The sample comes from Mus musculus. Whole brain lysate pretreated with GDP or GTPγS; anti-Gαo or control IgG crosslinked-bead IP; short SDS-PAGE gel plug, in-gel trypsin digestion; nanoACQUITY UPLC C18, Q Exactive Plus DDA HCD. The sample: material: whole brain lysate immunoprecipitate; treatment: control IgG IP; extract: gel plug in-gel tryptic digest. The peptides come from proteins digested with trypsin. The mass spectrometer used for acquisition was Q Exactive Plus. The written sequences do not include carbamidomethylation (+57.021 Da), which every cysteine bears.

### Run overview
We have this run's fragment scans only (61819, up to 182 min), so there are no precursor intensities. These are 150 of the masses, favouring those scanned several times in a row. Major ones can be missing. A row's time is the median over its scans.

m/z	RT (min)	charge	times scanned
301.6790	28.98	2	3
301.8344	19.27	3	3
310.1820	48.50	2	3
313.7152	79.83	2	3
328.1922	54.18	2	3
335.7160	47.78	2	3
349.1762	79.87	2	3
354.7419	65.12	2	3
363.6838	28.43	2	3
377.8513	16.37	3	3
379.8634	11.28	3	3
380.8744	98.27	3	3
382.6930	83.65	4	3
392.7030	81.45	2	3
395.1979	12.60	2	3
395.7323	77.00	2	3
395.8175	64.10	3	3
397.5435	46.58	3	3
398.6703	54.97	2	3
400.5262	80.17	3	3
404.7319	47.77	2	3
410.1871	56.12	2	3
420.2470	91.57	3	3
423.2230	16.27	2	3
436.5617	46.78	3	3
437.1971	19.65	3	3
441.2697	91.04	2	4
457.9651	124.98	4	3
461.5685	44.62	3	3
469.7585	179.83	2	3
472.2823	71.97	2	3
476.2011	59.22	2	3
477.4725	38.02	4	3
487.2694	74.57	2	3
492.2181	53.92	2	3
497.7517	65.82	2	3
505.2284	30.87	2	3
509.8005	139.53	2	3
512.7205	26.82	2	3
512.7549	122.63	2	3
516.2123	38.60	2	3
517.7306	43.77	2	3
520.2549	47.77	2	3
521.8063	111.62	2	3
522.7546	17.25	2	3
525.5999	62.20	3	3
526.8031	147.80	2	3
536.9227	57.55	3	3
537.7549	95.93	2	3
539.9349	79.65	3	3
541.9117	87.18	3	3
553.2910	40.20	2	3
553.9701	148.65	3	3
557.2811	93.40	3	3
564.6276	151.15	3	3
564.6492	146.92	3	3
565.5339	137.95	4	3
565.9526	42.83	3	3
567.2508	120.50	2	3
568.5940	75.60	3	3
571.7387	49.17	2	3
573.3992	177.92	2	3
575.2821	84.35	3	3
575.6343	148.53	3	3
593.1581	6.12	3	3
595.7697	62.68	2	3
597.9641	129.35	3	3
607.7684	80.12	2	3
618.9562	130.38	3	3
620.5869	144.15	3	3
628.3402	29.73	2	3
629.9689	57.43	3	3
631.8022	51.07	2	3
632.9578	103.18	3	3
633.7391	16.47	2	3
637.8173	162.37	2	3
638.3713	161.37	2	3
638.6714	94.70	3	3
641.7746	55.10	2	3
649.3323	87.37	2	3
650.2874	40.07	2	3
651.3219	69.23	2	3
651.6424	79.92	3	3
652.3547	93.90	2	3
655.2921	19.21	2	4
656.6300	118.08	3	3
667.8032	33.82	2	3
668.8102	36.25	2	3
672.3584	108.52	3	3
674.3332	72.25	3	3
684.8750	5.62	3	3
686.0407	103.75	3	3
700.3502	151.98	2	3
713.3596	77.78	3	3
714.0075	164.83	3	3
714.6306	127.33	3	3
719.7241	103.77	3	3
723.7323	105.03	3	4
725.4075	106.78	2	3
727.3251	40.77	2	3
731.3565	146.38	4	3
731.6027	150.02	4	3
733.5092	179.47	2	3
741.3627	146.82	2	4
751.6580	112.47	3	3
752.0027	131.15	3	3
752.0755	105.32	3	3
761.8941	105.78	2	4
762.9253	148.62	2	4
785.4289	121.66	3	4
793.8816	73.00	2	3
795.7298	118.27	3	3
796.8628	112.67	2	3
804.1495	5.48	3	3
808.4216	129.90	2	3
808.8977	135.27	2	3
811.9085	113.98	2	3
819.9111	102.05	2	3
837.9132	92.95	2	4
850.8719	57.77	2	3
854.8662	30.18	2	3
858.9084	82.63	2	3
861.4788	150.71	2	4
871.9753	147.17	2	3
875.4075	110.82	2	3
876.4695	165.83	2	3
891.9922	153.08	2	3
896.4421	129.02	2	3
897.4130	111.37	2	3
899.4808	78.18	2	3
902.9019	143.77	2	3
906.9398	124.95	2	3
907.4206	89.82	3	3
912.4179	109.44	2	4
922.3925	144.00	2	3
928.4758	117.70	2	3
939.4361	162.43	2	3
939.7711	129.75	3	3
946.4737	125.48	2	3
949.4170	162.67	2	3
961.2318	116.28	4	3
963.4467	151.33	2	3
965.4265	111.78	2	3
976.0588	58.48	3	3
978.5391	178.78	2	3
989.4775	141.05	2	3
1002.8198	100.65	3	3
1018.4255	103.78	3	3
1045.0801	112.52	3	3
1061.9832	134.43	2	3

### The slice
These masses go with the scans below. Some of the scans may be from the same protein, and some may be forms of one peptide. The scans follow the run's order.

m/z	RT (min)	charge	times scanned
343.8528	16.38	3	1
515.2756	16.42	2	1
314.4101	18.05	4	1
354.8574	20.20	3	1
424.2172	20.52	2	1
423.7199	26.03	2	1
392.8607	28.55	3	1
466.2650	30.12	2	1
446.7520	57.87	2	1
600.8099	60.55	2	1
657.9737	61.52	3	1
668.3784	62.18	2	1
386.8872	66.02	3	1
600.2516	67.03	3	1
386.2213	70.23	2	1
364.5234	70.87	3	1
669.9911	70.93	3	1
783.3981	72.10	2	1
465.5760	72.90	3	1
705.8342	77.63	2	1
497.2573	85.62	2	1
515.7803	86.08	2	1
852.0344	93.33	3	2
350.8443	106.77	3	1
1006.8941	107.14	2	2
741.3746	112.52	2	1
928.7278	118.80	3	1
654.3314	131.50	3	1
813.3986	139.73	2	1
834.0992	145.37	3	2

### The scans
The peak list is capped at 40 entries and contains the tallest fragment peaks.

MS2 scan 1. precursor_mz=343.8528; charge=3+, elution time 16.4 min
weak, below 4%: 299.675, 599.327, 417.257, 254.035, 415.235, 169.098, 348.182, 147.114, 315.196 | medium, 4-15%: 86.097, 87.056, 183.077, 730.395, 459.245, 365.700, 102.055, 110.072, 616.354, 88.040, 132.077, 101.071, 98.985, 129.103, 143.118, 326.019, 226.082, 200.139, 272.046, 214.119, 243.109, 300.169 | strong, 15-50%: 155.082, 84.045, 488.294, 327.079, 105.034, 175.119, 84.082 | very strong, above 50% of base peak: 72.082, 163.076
What each peak is:
| m/z | ion |
|---|---|
| 175.12 | y1 |
| 417.26 | y3 |
| 488.29 | y4 |
| 616.35 | y5 |
| 730.40 | y6 |
| 365.70 | y6²⁺ |
| 415.24 | y7²⁺ |
| 599.33 | y5-NH3 |
| 300.17 | y5-NH3²⁺ |
| 183.08 | b2-H2O |
| 102.06 | a1 |
| 72.08 | V immonium |
| 84.05 | E-H2O immonium |
| 84.08 | K-NH3 immonium |
| 87.06 | N immonium |
| 101.07 | Q immonium |
Top candidate: EAVNQANKR
ID confidence: 99%

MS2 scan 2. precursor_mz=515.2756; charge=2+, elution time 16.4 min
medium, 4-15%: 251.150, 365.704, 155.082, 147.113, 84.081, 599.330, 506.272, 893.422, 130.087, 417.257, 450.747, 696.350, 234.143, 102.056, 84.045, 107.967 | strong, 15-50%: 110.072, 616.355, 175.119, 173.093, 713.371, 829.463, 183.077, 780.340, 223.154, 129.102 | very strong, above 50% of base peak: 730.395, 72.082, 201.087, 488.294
Same neutral mass as scan 1, in a different charge state and at about the same time. The peaks in common include scan 1's y1, y3, y4, y5, y6 and y6²⁺.
What each peak is:
| m/z | ion |
|---|---|
| 175.12 | y1 |
| 417.26 | y3 |
| 488.29 | y4 |
| 616.36 | y5 |
| 730.40 | y6 |
| 365.70 | y6²⁺ |
| 829.46 | y7 |
| 201.09 | b2 |
| 599.33 | y5-NH3 |
| 713.37 | y6-NH3 |
| 183.08 | b2-H2O |
| 102.06 | a1 |
| 173.09 | a2 |
| 506.27 | prec-H2O²⁺ |
| 72.08 | V immonium |
| 84.05 | E-H2O immonium |
| 84.08 | K-NH3 immonium |
Top candidate: EAVNQANKR
ID confidence: 99%

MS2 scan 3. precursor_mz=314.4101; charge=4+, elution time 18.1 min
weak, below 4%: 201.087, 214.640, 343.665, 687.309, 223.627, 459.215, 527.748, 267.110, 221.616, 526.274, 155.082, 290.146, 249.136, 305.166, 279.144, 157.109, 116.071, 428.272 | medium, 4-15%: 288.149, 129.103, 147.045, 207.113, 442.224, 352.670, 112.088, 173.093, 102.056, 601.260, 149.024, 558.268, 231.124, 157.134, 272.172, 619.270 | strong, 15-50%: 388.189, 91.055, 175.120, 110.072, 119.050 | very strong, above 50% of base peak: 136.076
What each peak is:
| m/z | ion |
|---|---|
| 175.12 | y1 |
| 272.17 | y2 |
| 428.27 | y3 |
| 214.64 | y3²⁺ |
| 459.22 | y7²⁺ |
| 527.75 | y8²⁺ |
| 157.11 | y1-H2O |
| 526.27 | y4-NH3 |
| 102.06 | E immonium |
| 110.07 | H immonium |
| 112.09 | R-NH3 immonium |
Top candidate: AKHENMDRPR selected as M+1
ID confidence: 85%
Other candidates: anything else 15%

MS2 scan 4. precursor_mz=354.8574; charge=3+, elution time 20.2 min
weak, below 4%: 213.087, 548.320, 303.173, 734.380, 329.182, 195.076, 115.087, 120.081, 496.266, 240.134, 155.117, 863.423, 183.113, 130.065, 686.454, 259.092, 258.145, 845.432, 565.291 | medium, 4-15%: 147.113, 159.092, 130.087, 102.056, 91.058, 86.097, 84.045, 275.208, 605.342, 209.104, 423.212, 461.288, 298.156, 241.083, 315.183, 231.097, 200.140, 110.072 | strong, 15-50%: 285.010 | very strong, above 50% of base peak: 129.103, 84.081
What each peak is:
| m/z | ion |
|---|---|
| 147.11 | y1 |
| 275.21 | y2 |
| 461.29 | y3 |
| 548.32 | y4 |
| 605.34 | y5 |
| 303.17 | y5²⁺ |
| 734.38 | y6 |
| 863.42 | y7 |
| 496.27 | y8²⁺ |
| 200.14 | b2 |
| 329.18 | b3 |
| 129.10 | y1-H2O |
| 130.09 | y1-NH3 |
| 423.21 | y7-H2O²⁺ |
| 183.11 | b2-NH3 |
| 84.05 | E-H2O immonium |
| 84.08 | K-NH3 immonium |
| 102.06 | E immonium |
| 159.09 | W immonium |
Top candidate: AKEEGSWKK
ID confidence: 99%

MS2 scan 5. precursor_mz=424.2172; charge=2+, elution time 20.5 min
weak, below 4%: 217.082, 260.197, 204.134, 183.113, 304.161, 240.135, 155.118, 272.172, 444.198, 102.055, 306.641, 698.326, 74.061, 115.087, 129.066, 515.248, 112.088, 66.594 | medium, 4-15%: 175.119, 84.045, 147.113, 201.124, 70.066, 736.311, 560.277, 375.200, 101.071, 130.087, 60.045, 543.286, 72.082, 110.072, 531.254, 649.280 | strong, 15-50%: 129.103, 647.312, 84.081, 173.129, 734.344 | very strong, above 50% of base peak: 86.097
What each peak is:
| m/z | ion |
|---|---|
| 175.12 | y1 |
| 304.16 | y2 |
| 375.20 | y3 |
| 560.28 | y5 |
| 647.31 | y6 |
| 734.34 | y7 |
| 201.12 | b2 |
| 183.11 | b2-H2O |
| 173.13 | a2 |
| 60.05 | S immonium |
| 84.05 | E-H2O immonium |
| 86.10 | L/I immonium |
| 101.07 | Q immonium |
| 102.06 | E immonium |
| 112.09 | R-NH3 immonium |
Top candidate: LSSGQAER
ID confidence: 99%

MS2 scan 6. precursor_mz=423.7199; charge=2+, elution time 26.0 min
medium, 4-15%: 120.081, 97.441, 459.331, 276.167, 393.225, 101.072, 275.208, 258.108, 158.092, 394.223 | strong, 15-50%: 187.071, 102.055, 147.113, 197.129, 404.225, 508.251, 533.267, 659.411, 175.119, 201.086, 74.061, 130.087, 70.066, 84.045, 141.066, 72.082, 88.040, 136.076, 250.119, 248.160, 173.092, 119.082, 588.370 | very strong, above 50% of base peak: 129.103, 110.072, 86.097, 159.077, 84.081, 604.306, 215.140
What each peak is:
| m/z | ion |
|---|---|
| 175.12 | y1 |
| 276.17 | y2 |
| 404.23 | y3 |
| 533.27 | y4 |
| 604.31 | y5 |
| 158.09 | y1-NH3 |
| 102.06 | a1 |
| 215.14 | a2 |
| 74.06 | T immonium |
| 84.05 | E-H2O immonium |
| 86.10 | L/I immonium |
| 101.07 | Q immonium |
Top candidate: ELAEQTR
ID confidence: 90%

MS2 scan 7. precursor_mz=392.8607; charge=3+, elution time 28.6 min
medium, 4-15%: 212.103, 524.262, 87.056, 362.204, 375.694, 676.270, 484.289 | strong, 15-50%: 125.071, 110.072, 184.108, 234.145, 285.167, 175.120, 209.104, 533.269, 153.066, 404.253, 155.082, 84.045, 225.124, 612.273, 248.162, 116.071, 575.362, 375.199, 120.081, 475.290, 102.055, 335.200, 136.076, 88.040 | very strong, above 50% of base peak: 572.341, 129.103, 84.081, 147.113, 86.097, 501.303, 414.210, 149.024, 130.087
What each peak is:
| m/z | ion |
|---|---|
| 147.11 | y1 |
| 234.15 | y2 |
| 404.25 | y4 |
| 501.30 | y5 |
| 285.17 | b2 |
| 414.21 | b3 |
| 676.27 | b5 |
| 129.10 | y1-H2O |
| 130.09 | y1-NH3 |
| 612.27 | b5-CH4SO |
| 84.05 | E-H2O immonium |
| 84.08 | K-NH3 immonium |
| 86.10 | L/I immonium |
| 88.04 | D immonium |
| 102.06 | E immonium |
Top candidate: RQEM[Oxidation]DPGLSK
ID confidence: 99%

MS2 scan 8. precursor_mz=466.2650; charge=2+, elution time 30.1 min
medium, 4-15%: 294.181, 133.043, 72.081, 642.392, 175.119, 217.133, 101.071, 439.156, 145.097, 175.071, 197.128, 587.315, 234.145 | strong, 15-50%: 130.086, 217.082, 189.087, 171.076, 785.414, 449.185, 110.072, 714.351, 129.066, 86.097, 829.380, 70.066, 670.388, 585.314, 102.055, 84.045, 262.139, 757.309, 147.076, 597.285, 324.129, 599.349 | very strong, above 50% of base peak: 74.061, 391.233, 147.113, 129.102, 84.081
What each peak is: no ion series assigned
Top candidate: unidentified

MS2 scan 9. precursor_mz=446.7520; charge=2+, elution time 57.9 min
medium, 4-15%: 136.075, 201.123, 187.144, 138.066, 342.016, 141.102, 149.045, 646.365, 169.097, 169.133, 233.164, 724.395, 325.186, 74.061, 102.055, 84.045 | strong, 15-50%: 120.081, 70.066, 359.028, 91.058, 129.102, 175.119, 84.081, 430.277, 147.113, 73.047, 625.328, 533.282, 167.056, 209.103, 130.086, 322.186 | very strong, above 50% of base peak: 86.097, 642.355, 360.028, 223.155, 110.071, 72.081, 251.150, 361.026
What each peak is:
| m/z | ion |
|---|---|
| 175.12 | y1 |
| 430.28 | y4 |
| 642.36 | y6 |
| 251.15 | b2 |
| 625.33 | y6-NH3 |
| 223.16 | a2 |
| 70.07 | P immonium |
| 86.10 | L/I immonium |
| 110.07 | H immonium |
Top candidate: HLPDLAAR
ID confidence: 90%

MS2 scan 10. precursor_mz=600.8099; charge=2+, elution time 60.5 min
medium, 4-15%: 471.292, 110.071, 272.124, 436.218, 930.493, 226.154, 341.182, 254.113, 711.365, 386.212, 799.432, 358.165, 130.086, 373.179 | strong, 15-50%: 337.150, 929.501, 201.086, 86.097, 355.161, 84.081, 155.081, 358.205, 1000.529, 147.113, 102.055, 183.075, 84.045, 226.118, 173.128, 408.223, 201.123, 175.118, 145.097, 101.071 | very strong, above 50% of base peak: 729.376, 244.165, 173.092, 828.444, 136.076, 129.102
What each peak is:
| m/z | ion |
|---|---|
| 147.11 | y1 |
| 244.17 | y2 |
| 358.21 | y3 |
| 471.29 | y4 |
| 729.38 | y6 |
| 828.44 | y7 |
| 1000.53 | y9 |
| 201.09 | b2 |
| 272.12 | b3 |
| 129.10 | y1-H2O |
| 130.09 | y1-NH3 |
| 226.15 | y2-H2O |
| 341.18 | y3-NH3 |
| 711.37 | y6-H2O |
| 183.08 | b2-H2O |
| 254.11 | b3-H2O |
| 355.16 | b4-H2O |
| 102.06 | a1 |
| 173.09 | a2 |
| 173.13 | internal TV-CO |
| 201.12 | internal TV |
| 84.05 | E-H2O immonium |
| 84.08 | K-NH3 immonium |
| 86.10 | L/I immonium |
Top candidate: EAATVEELNPK
ID confidence: 99%

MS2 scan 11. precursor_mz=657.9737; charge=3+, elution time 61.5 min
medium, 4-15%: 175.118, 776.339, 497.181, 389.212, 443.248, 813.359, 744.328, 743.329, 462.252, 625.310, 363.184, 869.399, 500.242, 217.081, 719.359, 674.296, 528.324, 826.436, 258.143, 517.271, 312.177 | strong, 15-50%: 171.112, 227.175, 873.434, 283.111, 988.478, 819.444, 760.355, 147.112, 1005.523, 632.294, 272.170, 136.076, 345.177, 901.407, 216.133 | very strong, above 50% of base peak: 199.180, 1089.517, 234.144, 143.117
What each peak is:
| m/z | ion |
|---|---|
| 147.11 | y1 |
| 234.14 | y2 |
| 363.18 | y3 |
| 462.25 | y4 |
| 625.31 | y5 |
| 776.34 | y12²⁺ |
| 901.41 | y14²⁺ |
| 171.11 | b2 |
| 674.30 | b11²⁺ |
| 216.13 | y2-H2O |
| 345.18 | y3-H2O |
| 869.40 | y14-CH4SO²⁺ |
| 143.12 | a2 |
| 136.08 | Y immonium |
Top candidate: AVIHYRDDETM[Oxidation]YVESK
ID confidence: 90%

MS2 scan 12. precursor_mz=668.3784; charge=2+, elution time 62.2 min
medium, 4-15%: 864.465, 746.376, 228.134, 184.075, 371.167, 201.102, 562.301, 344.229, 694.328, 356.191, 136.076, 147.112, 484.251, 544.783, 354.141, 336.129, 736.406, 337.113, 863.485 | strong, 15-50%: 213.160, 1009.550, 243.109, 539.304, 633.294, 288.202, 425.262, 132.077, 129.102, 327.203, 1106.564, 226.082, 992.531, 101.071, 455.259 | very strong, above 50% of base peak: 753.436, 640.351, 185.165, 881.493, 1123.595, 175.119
What each peak is:
| m/z | ion |
|---|---|
| 175.12 | y1 |
| 288.20 | y2 |
| 425.26 | y3 |
| 539.30 | y4 |
| 640.35 | y5 |
| 753.44 | y6 |
| 881.49 | y7 |
| 1009.55 | y8 |
| 1123.60 | y9 |
| 562.30 | y9²⁺ |
| 213.16 | b2 |
| 327.20 | b3 |
| 455.26 | b4 |
| 736.41 | y6-NH3 |
| 863.49 | y7-H2O |
| 864.47 | y7-NH3 |
| 992.53 | y8-NH3 |
| 1106.56 | y9-NH3 |
| 185.17 | a2 |
| 228.13 | internal LN |
| 243.11 | internal NQ |
| 356.19 | internal LNQ |
| 371.17 | internal NQQ |
| 484.25 | internal LNQQ |
| 101.07 | Q immonium |
Top candidate: VLNQQLTNHIR
ID confidence: 99%

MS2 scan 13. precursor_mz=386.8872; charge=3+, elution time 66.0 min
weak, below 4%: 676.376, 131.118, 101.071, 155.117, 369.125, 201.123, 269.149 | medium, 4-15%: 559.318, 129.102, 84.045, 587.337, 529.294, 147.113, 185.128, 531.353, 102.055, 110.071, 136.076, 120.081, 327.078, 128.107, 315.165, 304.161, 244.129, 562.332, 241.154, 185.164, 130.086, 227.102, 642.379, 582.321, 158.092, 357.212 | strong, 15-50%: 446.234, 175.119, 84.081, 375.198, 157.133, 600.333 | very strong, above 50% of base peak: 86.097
What each peak is:
| m/z | ion |
|---|---|
| 175.12 | y1 |
| 304.16 | y2 |
| 375.20 | y3 |
| 446.23 | y4 |
| 559.32 | y5 |
| 244.13 | b2 |
| 357.21 | b3 |
| 529.29 | b5 |
| 600.33 | b6 |
| 158.09 | y1-NH3 |
| 227.10 | b2-NH3 |
| 582.32 | b6-H2O |
| 157.13 | internal AL-CO |
| 185.13 | internal AL |
| 84.05 | E-H2O immonium |
| 84.08 | K-NH3 immonium |
| 86.10 | L/I immonium |
| 102.06 | E immonium |
Top candidate: KDITAALAAER
ID confidence: 99%

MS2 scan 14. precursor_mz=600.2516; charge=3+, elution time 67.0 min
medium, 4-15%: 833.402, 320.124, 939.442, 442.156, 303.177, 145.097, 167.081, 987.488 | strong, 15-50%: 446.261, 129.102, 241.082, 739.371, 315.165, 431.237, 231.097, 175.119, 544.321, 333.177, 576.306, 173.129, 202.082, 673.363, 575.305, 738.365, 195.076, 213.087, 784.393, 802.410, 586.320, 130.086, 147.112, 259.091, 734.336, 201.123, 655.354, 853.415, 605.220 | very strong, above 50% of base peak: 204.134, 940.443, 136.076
What each peak is: no ion series assigned
Top candidate: none found

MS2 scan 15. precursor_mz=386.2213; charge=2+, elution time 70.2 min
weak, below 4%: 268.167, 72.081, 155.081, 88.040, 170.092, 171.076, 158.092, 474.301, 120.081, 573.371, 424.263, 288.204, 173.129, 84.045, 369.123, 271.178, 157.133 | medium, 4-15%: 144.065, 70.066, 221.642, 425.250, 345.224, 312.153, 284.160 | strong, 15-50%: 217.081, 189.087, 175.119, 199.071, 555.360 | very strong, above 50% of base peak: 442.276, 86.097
What each peak is:
| m/z | ion |
|---|---|
| 175.12 | y1 |
| 288.20 | y2 |
| 345.22 | y3 |
| 442.28 | y4 |
| 221.64 | y4²⁺ |
| 555.36 | y5 |
| 217.08 | b2 |
| 158.09 | y1-NH3 |
| 271.18 | y2-NH3 |
| 424.26 | y4-H2O |
| 425.25 | y4-NH3 |
| 199.07 | b2-H2O |
| 312.15 | b3-H2O |
| 88.04 | a1 |
| 189.09 | a2 |
| 155.08 | internal PG |
| 268.17 | internal LPG |
| 70.07 | P immonium |
| 86.10 | L/I immonium |
Top candidate: DTLPGLR
ID confidence: 99%

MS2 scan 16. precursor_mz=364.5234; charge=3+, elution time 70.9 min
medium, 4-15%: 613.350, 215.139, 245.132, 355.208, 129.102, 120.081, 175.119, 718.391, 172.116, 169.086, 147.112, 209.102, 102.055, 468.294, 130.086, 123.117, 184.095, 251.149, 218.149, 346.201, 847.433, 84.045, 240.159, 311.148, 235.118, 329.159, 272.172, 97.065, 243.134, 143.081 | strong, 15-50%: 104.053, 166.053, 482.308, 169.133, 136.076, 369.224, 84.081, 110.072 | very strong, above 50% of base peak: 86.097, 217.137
What each peak is:
| m/z | ion |
|---|---|
| 147.11 | y1 |
| 218.15 | y2 |
| 355.21 | y3 |
| 468.29 | y4 |
| 718.39 | y6 |
| 847.43 | y7 |
| 245.13 | b2 |
| 129.10 | y1-H2O |
| 130.09 | y1-NH3 |
| 217.14 | a2 |
| 209.10 | internal HA |
| 215.14 | internal LE-CO |
| 243.13 | internal LE |
| 251.15 | internal LH |
| 84.05 | E-H2O immonium |
| 84.08 | K-NH3 immonium |
| 86.10 | L/I immonium |
| 102.06 | E immonium |
| 104.05 | M immonium |
| 110.07 | H immonium |
| 136.08 | Y immonium |
Top candidate: MLESYLHAK
ID confidence: 99%

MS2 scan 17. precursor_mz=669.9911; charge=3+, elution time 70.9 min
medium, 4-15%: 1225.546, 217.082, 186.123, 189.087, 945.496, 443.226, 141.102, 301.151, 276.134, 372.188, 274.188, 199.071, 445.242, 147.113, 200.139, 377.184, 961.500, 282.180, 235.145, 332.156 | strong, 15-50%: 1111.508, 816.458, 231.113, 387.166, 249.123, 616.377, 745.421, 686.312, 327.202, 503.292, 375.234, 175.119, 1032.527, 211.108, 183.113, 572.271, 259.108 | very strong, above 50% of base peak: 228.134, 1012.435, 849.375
What each peak is:
| m/z | ion |
|---|---|
| 175.12 | y1 |
| 274.19 | y2 |
| 375.23 | y3 |
| 503.29 | y4 |
| 616.38 | y5 |
| 745.42 | y6 |
| 816.46 | y7 |
| 945.50 | y8 |
| 1032.53 | y9 |
| 259.11 | b2-H2O |
| 387.17 | b3-H2O |
| 249.12 | a2 |
| 377.18 | a3 |
| 443.23 | internal QADK |
Top candidate: EFQADKEQSEAELQTVR
ID confidence: 99%

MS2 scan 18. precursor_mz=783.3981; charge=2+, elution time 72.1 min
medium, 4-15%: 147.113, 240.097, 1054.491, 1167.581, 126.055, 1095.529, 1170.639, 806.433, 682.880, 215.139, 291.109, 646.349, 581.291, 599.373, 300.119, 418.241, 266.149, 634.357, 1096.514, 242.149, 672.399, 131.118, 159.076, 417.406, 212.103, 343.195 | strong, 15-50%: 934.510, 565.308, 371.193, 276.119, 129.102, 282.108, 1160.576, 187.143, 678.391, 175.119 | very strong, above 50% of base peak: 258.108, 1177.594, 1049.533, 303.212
What each peak is:
| m/z | ion |
|---|---|
| 147.11 | y1 |
| 303.21 | y2 |
| 418.24 | y3 |
| 565.31 | y4 |
| 678.39 | y5 |
| 934.51 | y7 |
| 1049.53 | y8 |
| 1177.59 | y9 |
| 276.12 | b3 |
| 129.10 | y1-H2O |
| 1160.58 | y9-NH3 |
| 258.11 | b3-H2O |
| 371.19 | b4-H2O |
| 187.14 | internal TI-CO |
| 215.14 | internal TI |
| 242.15 | internal IQ |
| 343.20 | internal TIQ |
Top candidate: SSTIQDQQLFDRK
ID confidence: 99%

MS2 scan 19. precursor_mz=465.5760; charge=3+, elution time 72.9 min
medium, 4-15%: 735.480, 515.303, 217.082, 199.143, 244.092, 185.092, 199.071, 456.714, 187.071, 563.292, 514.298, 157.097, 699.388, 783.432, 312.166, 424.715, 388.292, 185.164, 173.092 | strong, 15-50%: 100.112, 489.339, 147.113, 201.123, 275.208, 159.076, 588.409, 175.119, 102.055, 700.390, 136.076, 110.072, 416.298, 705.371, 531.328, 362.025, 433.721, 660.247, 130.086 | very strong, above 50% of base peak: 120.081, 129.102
What each peak is:
| m/z | ion |
|---|---|
| 147.11 | y1 |
| 275.21 | y2 |
| 388.29 | y3 |
| 489.34 | y4 |
| 588.41 | y5 |
| 735.48 | y6 |
| 217.08 | b2 |
| 660.25 | b6 |
| 129.10 | y1-H2O |
| 130.09 | y1-NH3 |
| 199.07 | b2-H2O |
| 102.06 | E immonium |
| 120.08 | F immonium |
Top candidate: TN[Deamidated]AENEFVTIKK
ID confidence: 95%

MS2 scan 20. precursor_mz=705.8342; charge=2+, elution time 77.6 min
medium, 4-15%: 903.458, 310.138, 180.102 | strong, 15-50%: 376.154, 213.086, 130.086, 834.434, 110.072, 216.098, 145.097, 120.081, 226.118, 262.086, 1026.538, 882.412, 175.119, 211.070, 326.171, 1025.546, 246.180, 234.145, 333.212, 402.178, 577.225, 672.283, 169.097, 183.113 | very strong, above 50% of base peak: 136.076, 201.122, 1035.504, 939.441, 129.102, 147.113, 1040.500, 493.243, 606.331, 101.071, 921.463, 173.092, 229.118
What each peak is:
| m/z | ion |
|---|---|
| 147.11 | y1 |
| 246.18 | y2 |
| 333.21 | y3 |
| 493.24 | y4 |
| 606.33 | y5 |
| 834.43 | y7 |
| 921.46 | y8 |
| 1035.50 | y9 |
| 229.12 | b2 |
| 376.15 | b3 |
| 577.23 | b5 |
| 129.10 | y1-H2O |
| 130.09 | y1-NH3 |
| 903.46 | y8-H2O |
| 201.12 | a2 |
| 262.09 | internal M[Oxidation]N |
Top candidate: DLM[Oxidation]NSEVICSVK
ID confidence: 99%

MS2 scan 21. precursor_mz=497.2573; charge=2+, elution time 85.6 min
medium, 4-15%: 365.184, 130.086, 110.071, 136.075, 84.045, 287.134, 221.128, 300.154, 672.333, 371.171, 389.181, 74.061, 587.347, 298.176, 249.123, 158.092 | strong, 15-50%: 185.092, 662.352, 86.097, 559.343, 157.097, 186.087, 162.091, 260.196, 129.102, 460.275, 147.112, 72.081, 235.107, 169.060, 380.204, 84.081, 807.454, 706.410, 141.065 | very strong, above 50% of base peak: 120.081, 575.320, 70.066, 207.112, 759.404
What each peak is:
| m/z | ion |
|---|---|
| 147.11 | y1 |
| 365.18 | y3 |
| 575.32 | y5 |
| 662.35 | y6 |
| 759.40 | y7 |
| 380.20 | y7²⁺ |
| 235.11 | b2 |
| 129.10 | y1-H2O |
| 130.09 | y1-NH3 |
| 207.11 | a2 |
| 157.10 | internal SP-CO |
| 185.09 | internal SP |
| 298.18 | internal SPL |
| 70.07 | P immonium |
| 84.08 | K-NH3 immonium |
| 86.10 | L/I immonium |
| 120.08 | F immonium |
Top candidate: FSPSPLSMK
ID confidence: 99%
Likely co-fragmented peptide: ANTFVAELK (2+), giving b2 186.09, y2 260.20, b3 287.13, y4 460.28, y5 559.34, y6 706.41, y7 807.45

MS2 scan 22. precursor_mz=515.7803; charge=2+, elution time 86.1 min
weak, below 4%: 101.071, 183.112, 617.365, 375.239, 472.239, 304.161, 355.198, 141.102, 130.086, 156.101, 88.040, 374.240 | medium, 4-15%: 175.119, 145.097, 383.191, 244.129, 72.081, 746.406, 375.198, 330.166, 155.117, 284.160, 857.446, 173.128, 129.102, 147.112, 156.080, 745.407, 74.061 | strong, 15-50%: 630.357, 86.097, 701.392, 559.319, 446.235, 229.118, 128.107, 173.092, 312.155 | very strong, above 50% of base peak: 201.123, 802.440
Compared with scan 13, this peptide measures about 128.09 Da lighter. Recurring here: that scan's y1, y2, y3, y4 and y5. Shifted by that mass: scan 13's b3 to 229.12 (b2 here), b6 to 472.24 (b5 here).
What each peak is:
| m/z | ion |
|---|---|
| 175.12 | y1 |
| 304.16 | y2 |
| 375.20 | y3 |
| 446.24 | y4 |
| 559.32 | y5 |
| 630.36 | y6 |
| 701.39 | y7 |
| 802.44 | y8 |
| 229.12 | b2 |
| 330.17 | b3 |
| 472.24 | b5 |
| 312.16 | b3-H2O |
| 383.19 | b4-H2O |
| 88.04 | a1 |
| 201.12 | a2 |
| 145.10 | internal TA-CO |
| 173.09 | internal TA |
| 244.13 | internal TAA |
| 74.06 | T immonium |
| 86.10 | L/I immonium |
Top candidate: DITAALAAER
ID confidence: 99%

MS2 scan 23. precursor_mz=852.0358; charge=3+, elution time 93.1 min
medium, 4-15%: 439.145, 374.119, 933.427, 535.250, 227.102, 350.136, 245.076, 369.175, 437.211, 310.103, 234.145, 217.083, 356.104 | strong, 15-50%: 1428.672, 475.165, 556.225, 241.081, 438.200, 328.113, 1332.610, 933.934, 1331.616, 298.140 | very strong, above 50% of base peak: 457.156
What each peak is: no ion series assigned
Top candidate: unidentified

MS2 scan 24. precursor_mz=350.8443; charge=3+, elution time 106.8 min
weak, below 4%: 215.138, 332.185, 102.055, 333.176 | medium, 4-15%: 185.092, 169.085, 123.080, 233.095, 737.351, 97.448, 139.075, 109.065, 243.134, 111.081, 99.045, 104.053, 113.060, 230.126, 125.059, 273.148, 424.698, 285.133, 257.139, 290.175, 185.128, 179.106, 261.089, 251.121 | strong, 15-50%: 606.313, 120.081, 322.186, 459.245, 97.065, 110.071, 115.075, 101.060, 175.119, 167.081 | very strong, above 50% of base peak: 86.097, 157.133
What each peak is:
| m/z | ion |
|---|---|
| 175.12 | y1 |
| 322.19 | y2 |
| 459.25 | y3 |
| 230.13 | y3²⁺ |
| 606.31 | y4 |
| 737.35 | y5 |
| 185.13 | b2 |
| 424.70 | y6-H2O²⁺ |
| 157.13 | a2 |
| 215.14 | internal IE-CO |
| 233.10 | internal EM-CO |
| 243.13 | internal IE |
| 257.14 | internal FH-CO |
| 261.09 | internal EM |
| 285.13 | internal FH |
| 86.10 | L/I immonium |
| 102.06 | E immonium |
| 104.05 | M immonium |
| 110.07 | H immonium |
| 120.08 | F immonium |
Top candidate: AIEMFHFR
ID confidence: 99%

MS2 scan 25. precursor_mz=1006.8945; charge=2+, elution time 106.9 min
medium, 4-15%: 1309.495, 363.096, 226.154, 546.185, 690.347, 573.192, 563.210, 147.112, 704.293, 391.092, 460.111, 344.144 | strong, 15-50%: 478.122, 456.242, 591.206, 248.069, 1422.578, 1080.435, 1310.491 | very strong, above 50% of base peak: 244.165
What each peak is:
| m/z | ion |
|---|---|
| 147.11 | y1 |
| 244.17 | y2 |
| 456.24 | y4 |
| 690.35 | y6 |
| 1080.44 | y9 |
| 1309.50 | y11 |
| 1422.58 | y12 |
| 248.07 | b2 |
| 363.10 | b3 |
| 478.12 | b4 |
| 591.21 | b5 |
| 704.29 | b6 |
| 226.15 | y2-H2O |
| 460.11 | b4-H2O |
| 573.19 | b5-H2O |
| 563.21 | a5 |
| 344.14 | internal DDL |
| 391.09 | internal CDD |
| 1310.49 | y11 13C |
Top candidate: SCDDLLNDDCDSFPDPK
ID confidence: 99%

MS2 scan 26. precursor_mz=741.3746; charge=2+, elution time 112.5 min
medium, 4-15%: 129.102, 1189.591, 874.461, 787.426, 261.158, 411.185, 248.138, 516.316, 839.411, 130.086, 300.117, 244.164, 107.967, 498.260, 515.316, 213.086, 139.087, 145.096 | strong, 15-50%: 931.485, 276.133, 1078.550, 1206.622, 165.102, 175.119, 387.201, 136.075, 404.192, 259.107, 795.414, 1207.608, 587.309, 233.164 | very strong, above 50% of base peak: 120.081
What each peak is:
| m/z | ion |
|---|---|
| 175.12 | y1 |
| 387.20 | y3 |
| 587.31 | y5 |
| 787.43 | y7 |
| 874.46 | y8 |
| 931.49 | y9 |
| 1078.55 | y10 |
| 1206.62 | y11 |
| 276.13 | b2 |
| 404.19 | b3 |
| 1189.59 | y11-NH3 |
| 259.11 | b2-NH3 |
| 248.14 | a2 |
| 213.09 | internal PD |
| 120.08 | F immonium |
Top candidate: FQQFGSSLSLPDR
ID confidence: 99%

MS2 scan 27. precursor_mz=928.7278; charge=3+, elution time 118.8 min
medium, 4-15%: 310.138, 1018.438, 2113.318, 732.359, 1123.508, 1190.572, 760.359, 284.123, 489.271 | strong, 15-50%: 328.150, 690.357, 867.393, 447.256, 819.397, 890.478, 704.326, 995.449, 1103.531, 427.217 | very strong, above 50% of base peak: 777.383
What each peak is: no ion series assigned
Top candidate: unknown

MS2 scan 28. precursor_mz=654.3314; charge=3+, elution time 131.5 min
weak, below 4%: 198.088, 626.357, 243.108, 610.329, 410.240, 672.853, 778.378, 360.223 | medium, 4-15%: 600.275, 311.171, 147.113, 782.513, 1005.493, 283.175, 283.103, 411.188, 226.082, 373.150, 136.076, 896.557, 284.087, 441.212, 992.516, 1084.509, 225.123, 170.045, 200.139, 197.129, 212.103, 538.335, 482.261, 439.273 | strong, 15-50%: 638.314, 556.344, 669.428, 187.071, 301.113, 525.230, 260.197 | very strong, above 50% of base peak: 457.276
What each peak is:
| m/z | ion |
|---|---|
| 147.11 | y1 |
| 260.20 | y2 |
| 778.38 | y6 |
| 1005.49 | y8 |
| 243.11 | b2 |
| 226.08 | b2-NH3 |
| 373.15 | b3-NH3 |
| 600.28 | b5-H2O |
Top candidate: QNFIDPLQNLCDKDLK
ID confidence: 90%

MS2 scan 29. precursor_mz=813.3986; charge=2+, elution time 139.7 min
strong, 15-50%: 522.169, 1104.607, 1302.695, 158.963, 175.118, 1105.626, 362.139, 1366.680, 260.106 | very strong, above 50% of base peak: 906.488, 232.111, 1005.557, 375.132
What each peak is:
| m/z | ion |
|---|---|
| 175.12 | y1 |
| 906.49 | y8 |
| 1005.56 | y9 |
| 1104.61 | y10 |
| 1366.68 | y12 |
| 260.11 | b2 |
| 375.13 | b3 |
| 522.17 | b4 |
| 232.11 | a2 |
| 362.14 | internal VDM[Oxidation] |
Top candidate: CVDM[Oxidation]VVSELTSTIR
ID confidence: 90%

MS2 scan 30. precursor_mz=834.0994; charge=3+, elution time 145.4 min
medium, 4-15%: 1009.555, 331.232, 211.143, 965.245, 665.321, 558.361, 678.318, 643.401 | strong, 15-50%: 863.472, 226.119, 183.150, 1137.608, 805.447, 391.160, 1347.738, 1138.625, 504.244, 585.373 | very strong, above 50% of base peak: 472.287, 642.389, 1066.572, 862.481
What each peak is:
| m/z | ion |
|---|---|
| 472.29 | y4 |
| 585.37 | y5 |
| 642.39 | y6 |
| 805.45 | y7 |
| 862.48 | y8 |
| 1009.56 | y9 |
| 1066.57 | y10 |
| 1137.61 | y11 |
| 1347.74 | y13 |
| 665.32 | b7-H2O |
| 183.15 | internal PL-CO |
| 211.14 | internal PL |
| 226.12 | internal PQ |
Top candidate: STAPTPQPGTGGTPLAGFGYGLPISR
ID confidence: 90%

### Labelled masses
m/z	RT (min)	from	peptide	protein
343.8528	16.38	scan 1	EAVNQANKR	Grin1
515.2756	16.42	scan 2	EAVNQANKR	Grin1
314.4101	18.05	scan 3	AKHENMDRPR selected as M+1	Sorbs2
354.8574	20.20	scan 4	AKEEGSWKK	Atp1b1
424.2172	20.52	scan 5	LSSGQAER	Gprin1
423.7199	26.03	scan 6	ELAEQTR	Adgrl3
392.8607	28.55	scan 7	RQEM[Oxidation]DPGLSK	Sorbs2
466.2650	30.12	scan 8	unlabelled	-
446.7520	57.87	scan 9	HLPDLAAR	Shisa6
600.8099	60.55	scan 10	EAATVEELNPK	Nap1l4
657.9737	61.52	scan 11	AVIHYRDDETM[Oxidation]YVESK	Arpc2
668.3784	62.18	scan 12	VLNQQLTNHIR	Dnm1 (or a close relative)
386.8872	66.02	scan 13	KDITAALAAER	Dnm1
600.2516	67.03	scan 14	unlabelled	-
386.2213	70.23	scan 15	DTLPGLR	Dnm1
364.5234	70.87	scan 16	MLESYLHAK	Carm1
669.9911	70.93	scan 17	EFQADKEQSEAELQTVR	Calcoco1
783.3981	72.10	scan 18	SSTIQDQQLFDRK	Wasf1
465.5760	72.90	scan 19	TN[Deamidated]AENEFVTIKK	KRT1 of Homo sapiens (or a close relative), a contaminant
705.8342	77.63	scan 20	DLM[Oxidation]NSEVICSVK	Sorbs2
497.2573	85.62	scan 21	FSPSPLSMK	Pdk2 (or a close relative)
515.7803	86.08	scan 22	DITAALAAER	Dnm1
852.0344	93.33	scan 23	unlabelled	-
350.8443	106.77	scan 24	AIEMFHFR	Acot11
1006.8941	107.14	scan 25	SCDDLLNDDCDSFPDPK	Sorbs2
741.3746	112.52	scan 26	FQQFGSSLSLPDR	Sema4f
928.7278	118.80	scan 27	unlabelled	-
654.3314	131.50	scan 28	QNFIDPLQNLCDKDLK	Sh3gl1
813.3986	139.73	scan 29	CVDM[Oxidation]VVSELTSTIR	a variant or close relative of Dnm1
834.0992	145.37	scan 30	STAPTPQPGTGGTPLAGFGYGLPISR	Pdk2

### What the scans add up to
- Scans 3, 7, 20 and 25: 4 peptides of Sorbin and SH3 domain-containing protein 2 (Sorbs2, Q3UTJ2). These scans cover residues 463-479, 543-554 and 756-775 of its 1180 residues.
- Scans 12, 13, 15, 22 and 29: 5 peptides of Dynamin-1 (Dnm1, P39053) or of its close relatives.
- Scans 21 and 30: 2 peptides of [Pyruvate dehydrogenase (acetyl-transferring)] kinase isozyme 2, mitochondrial (Pdk2, Q9JK42). These scans cover residues 26-34 and 309-334 of its 407 residues. 1 of the peptides could also come from a close relative.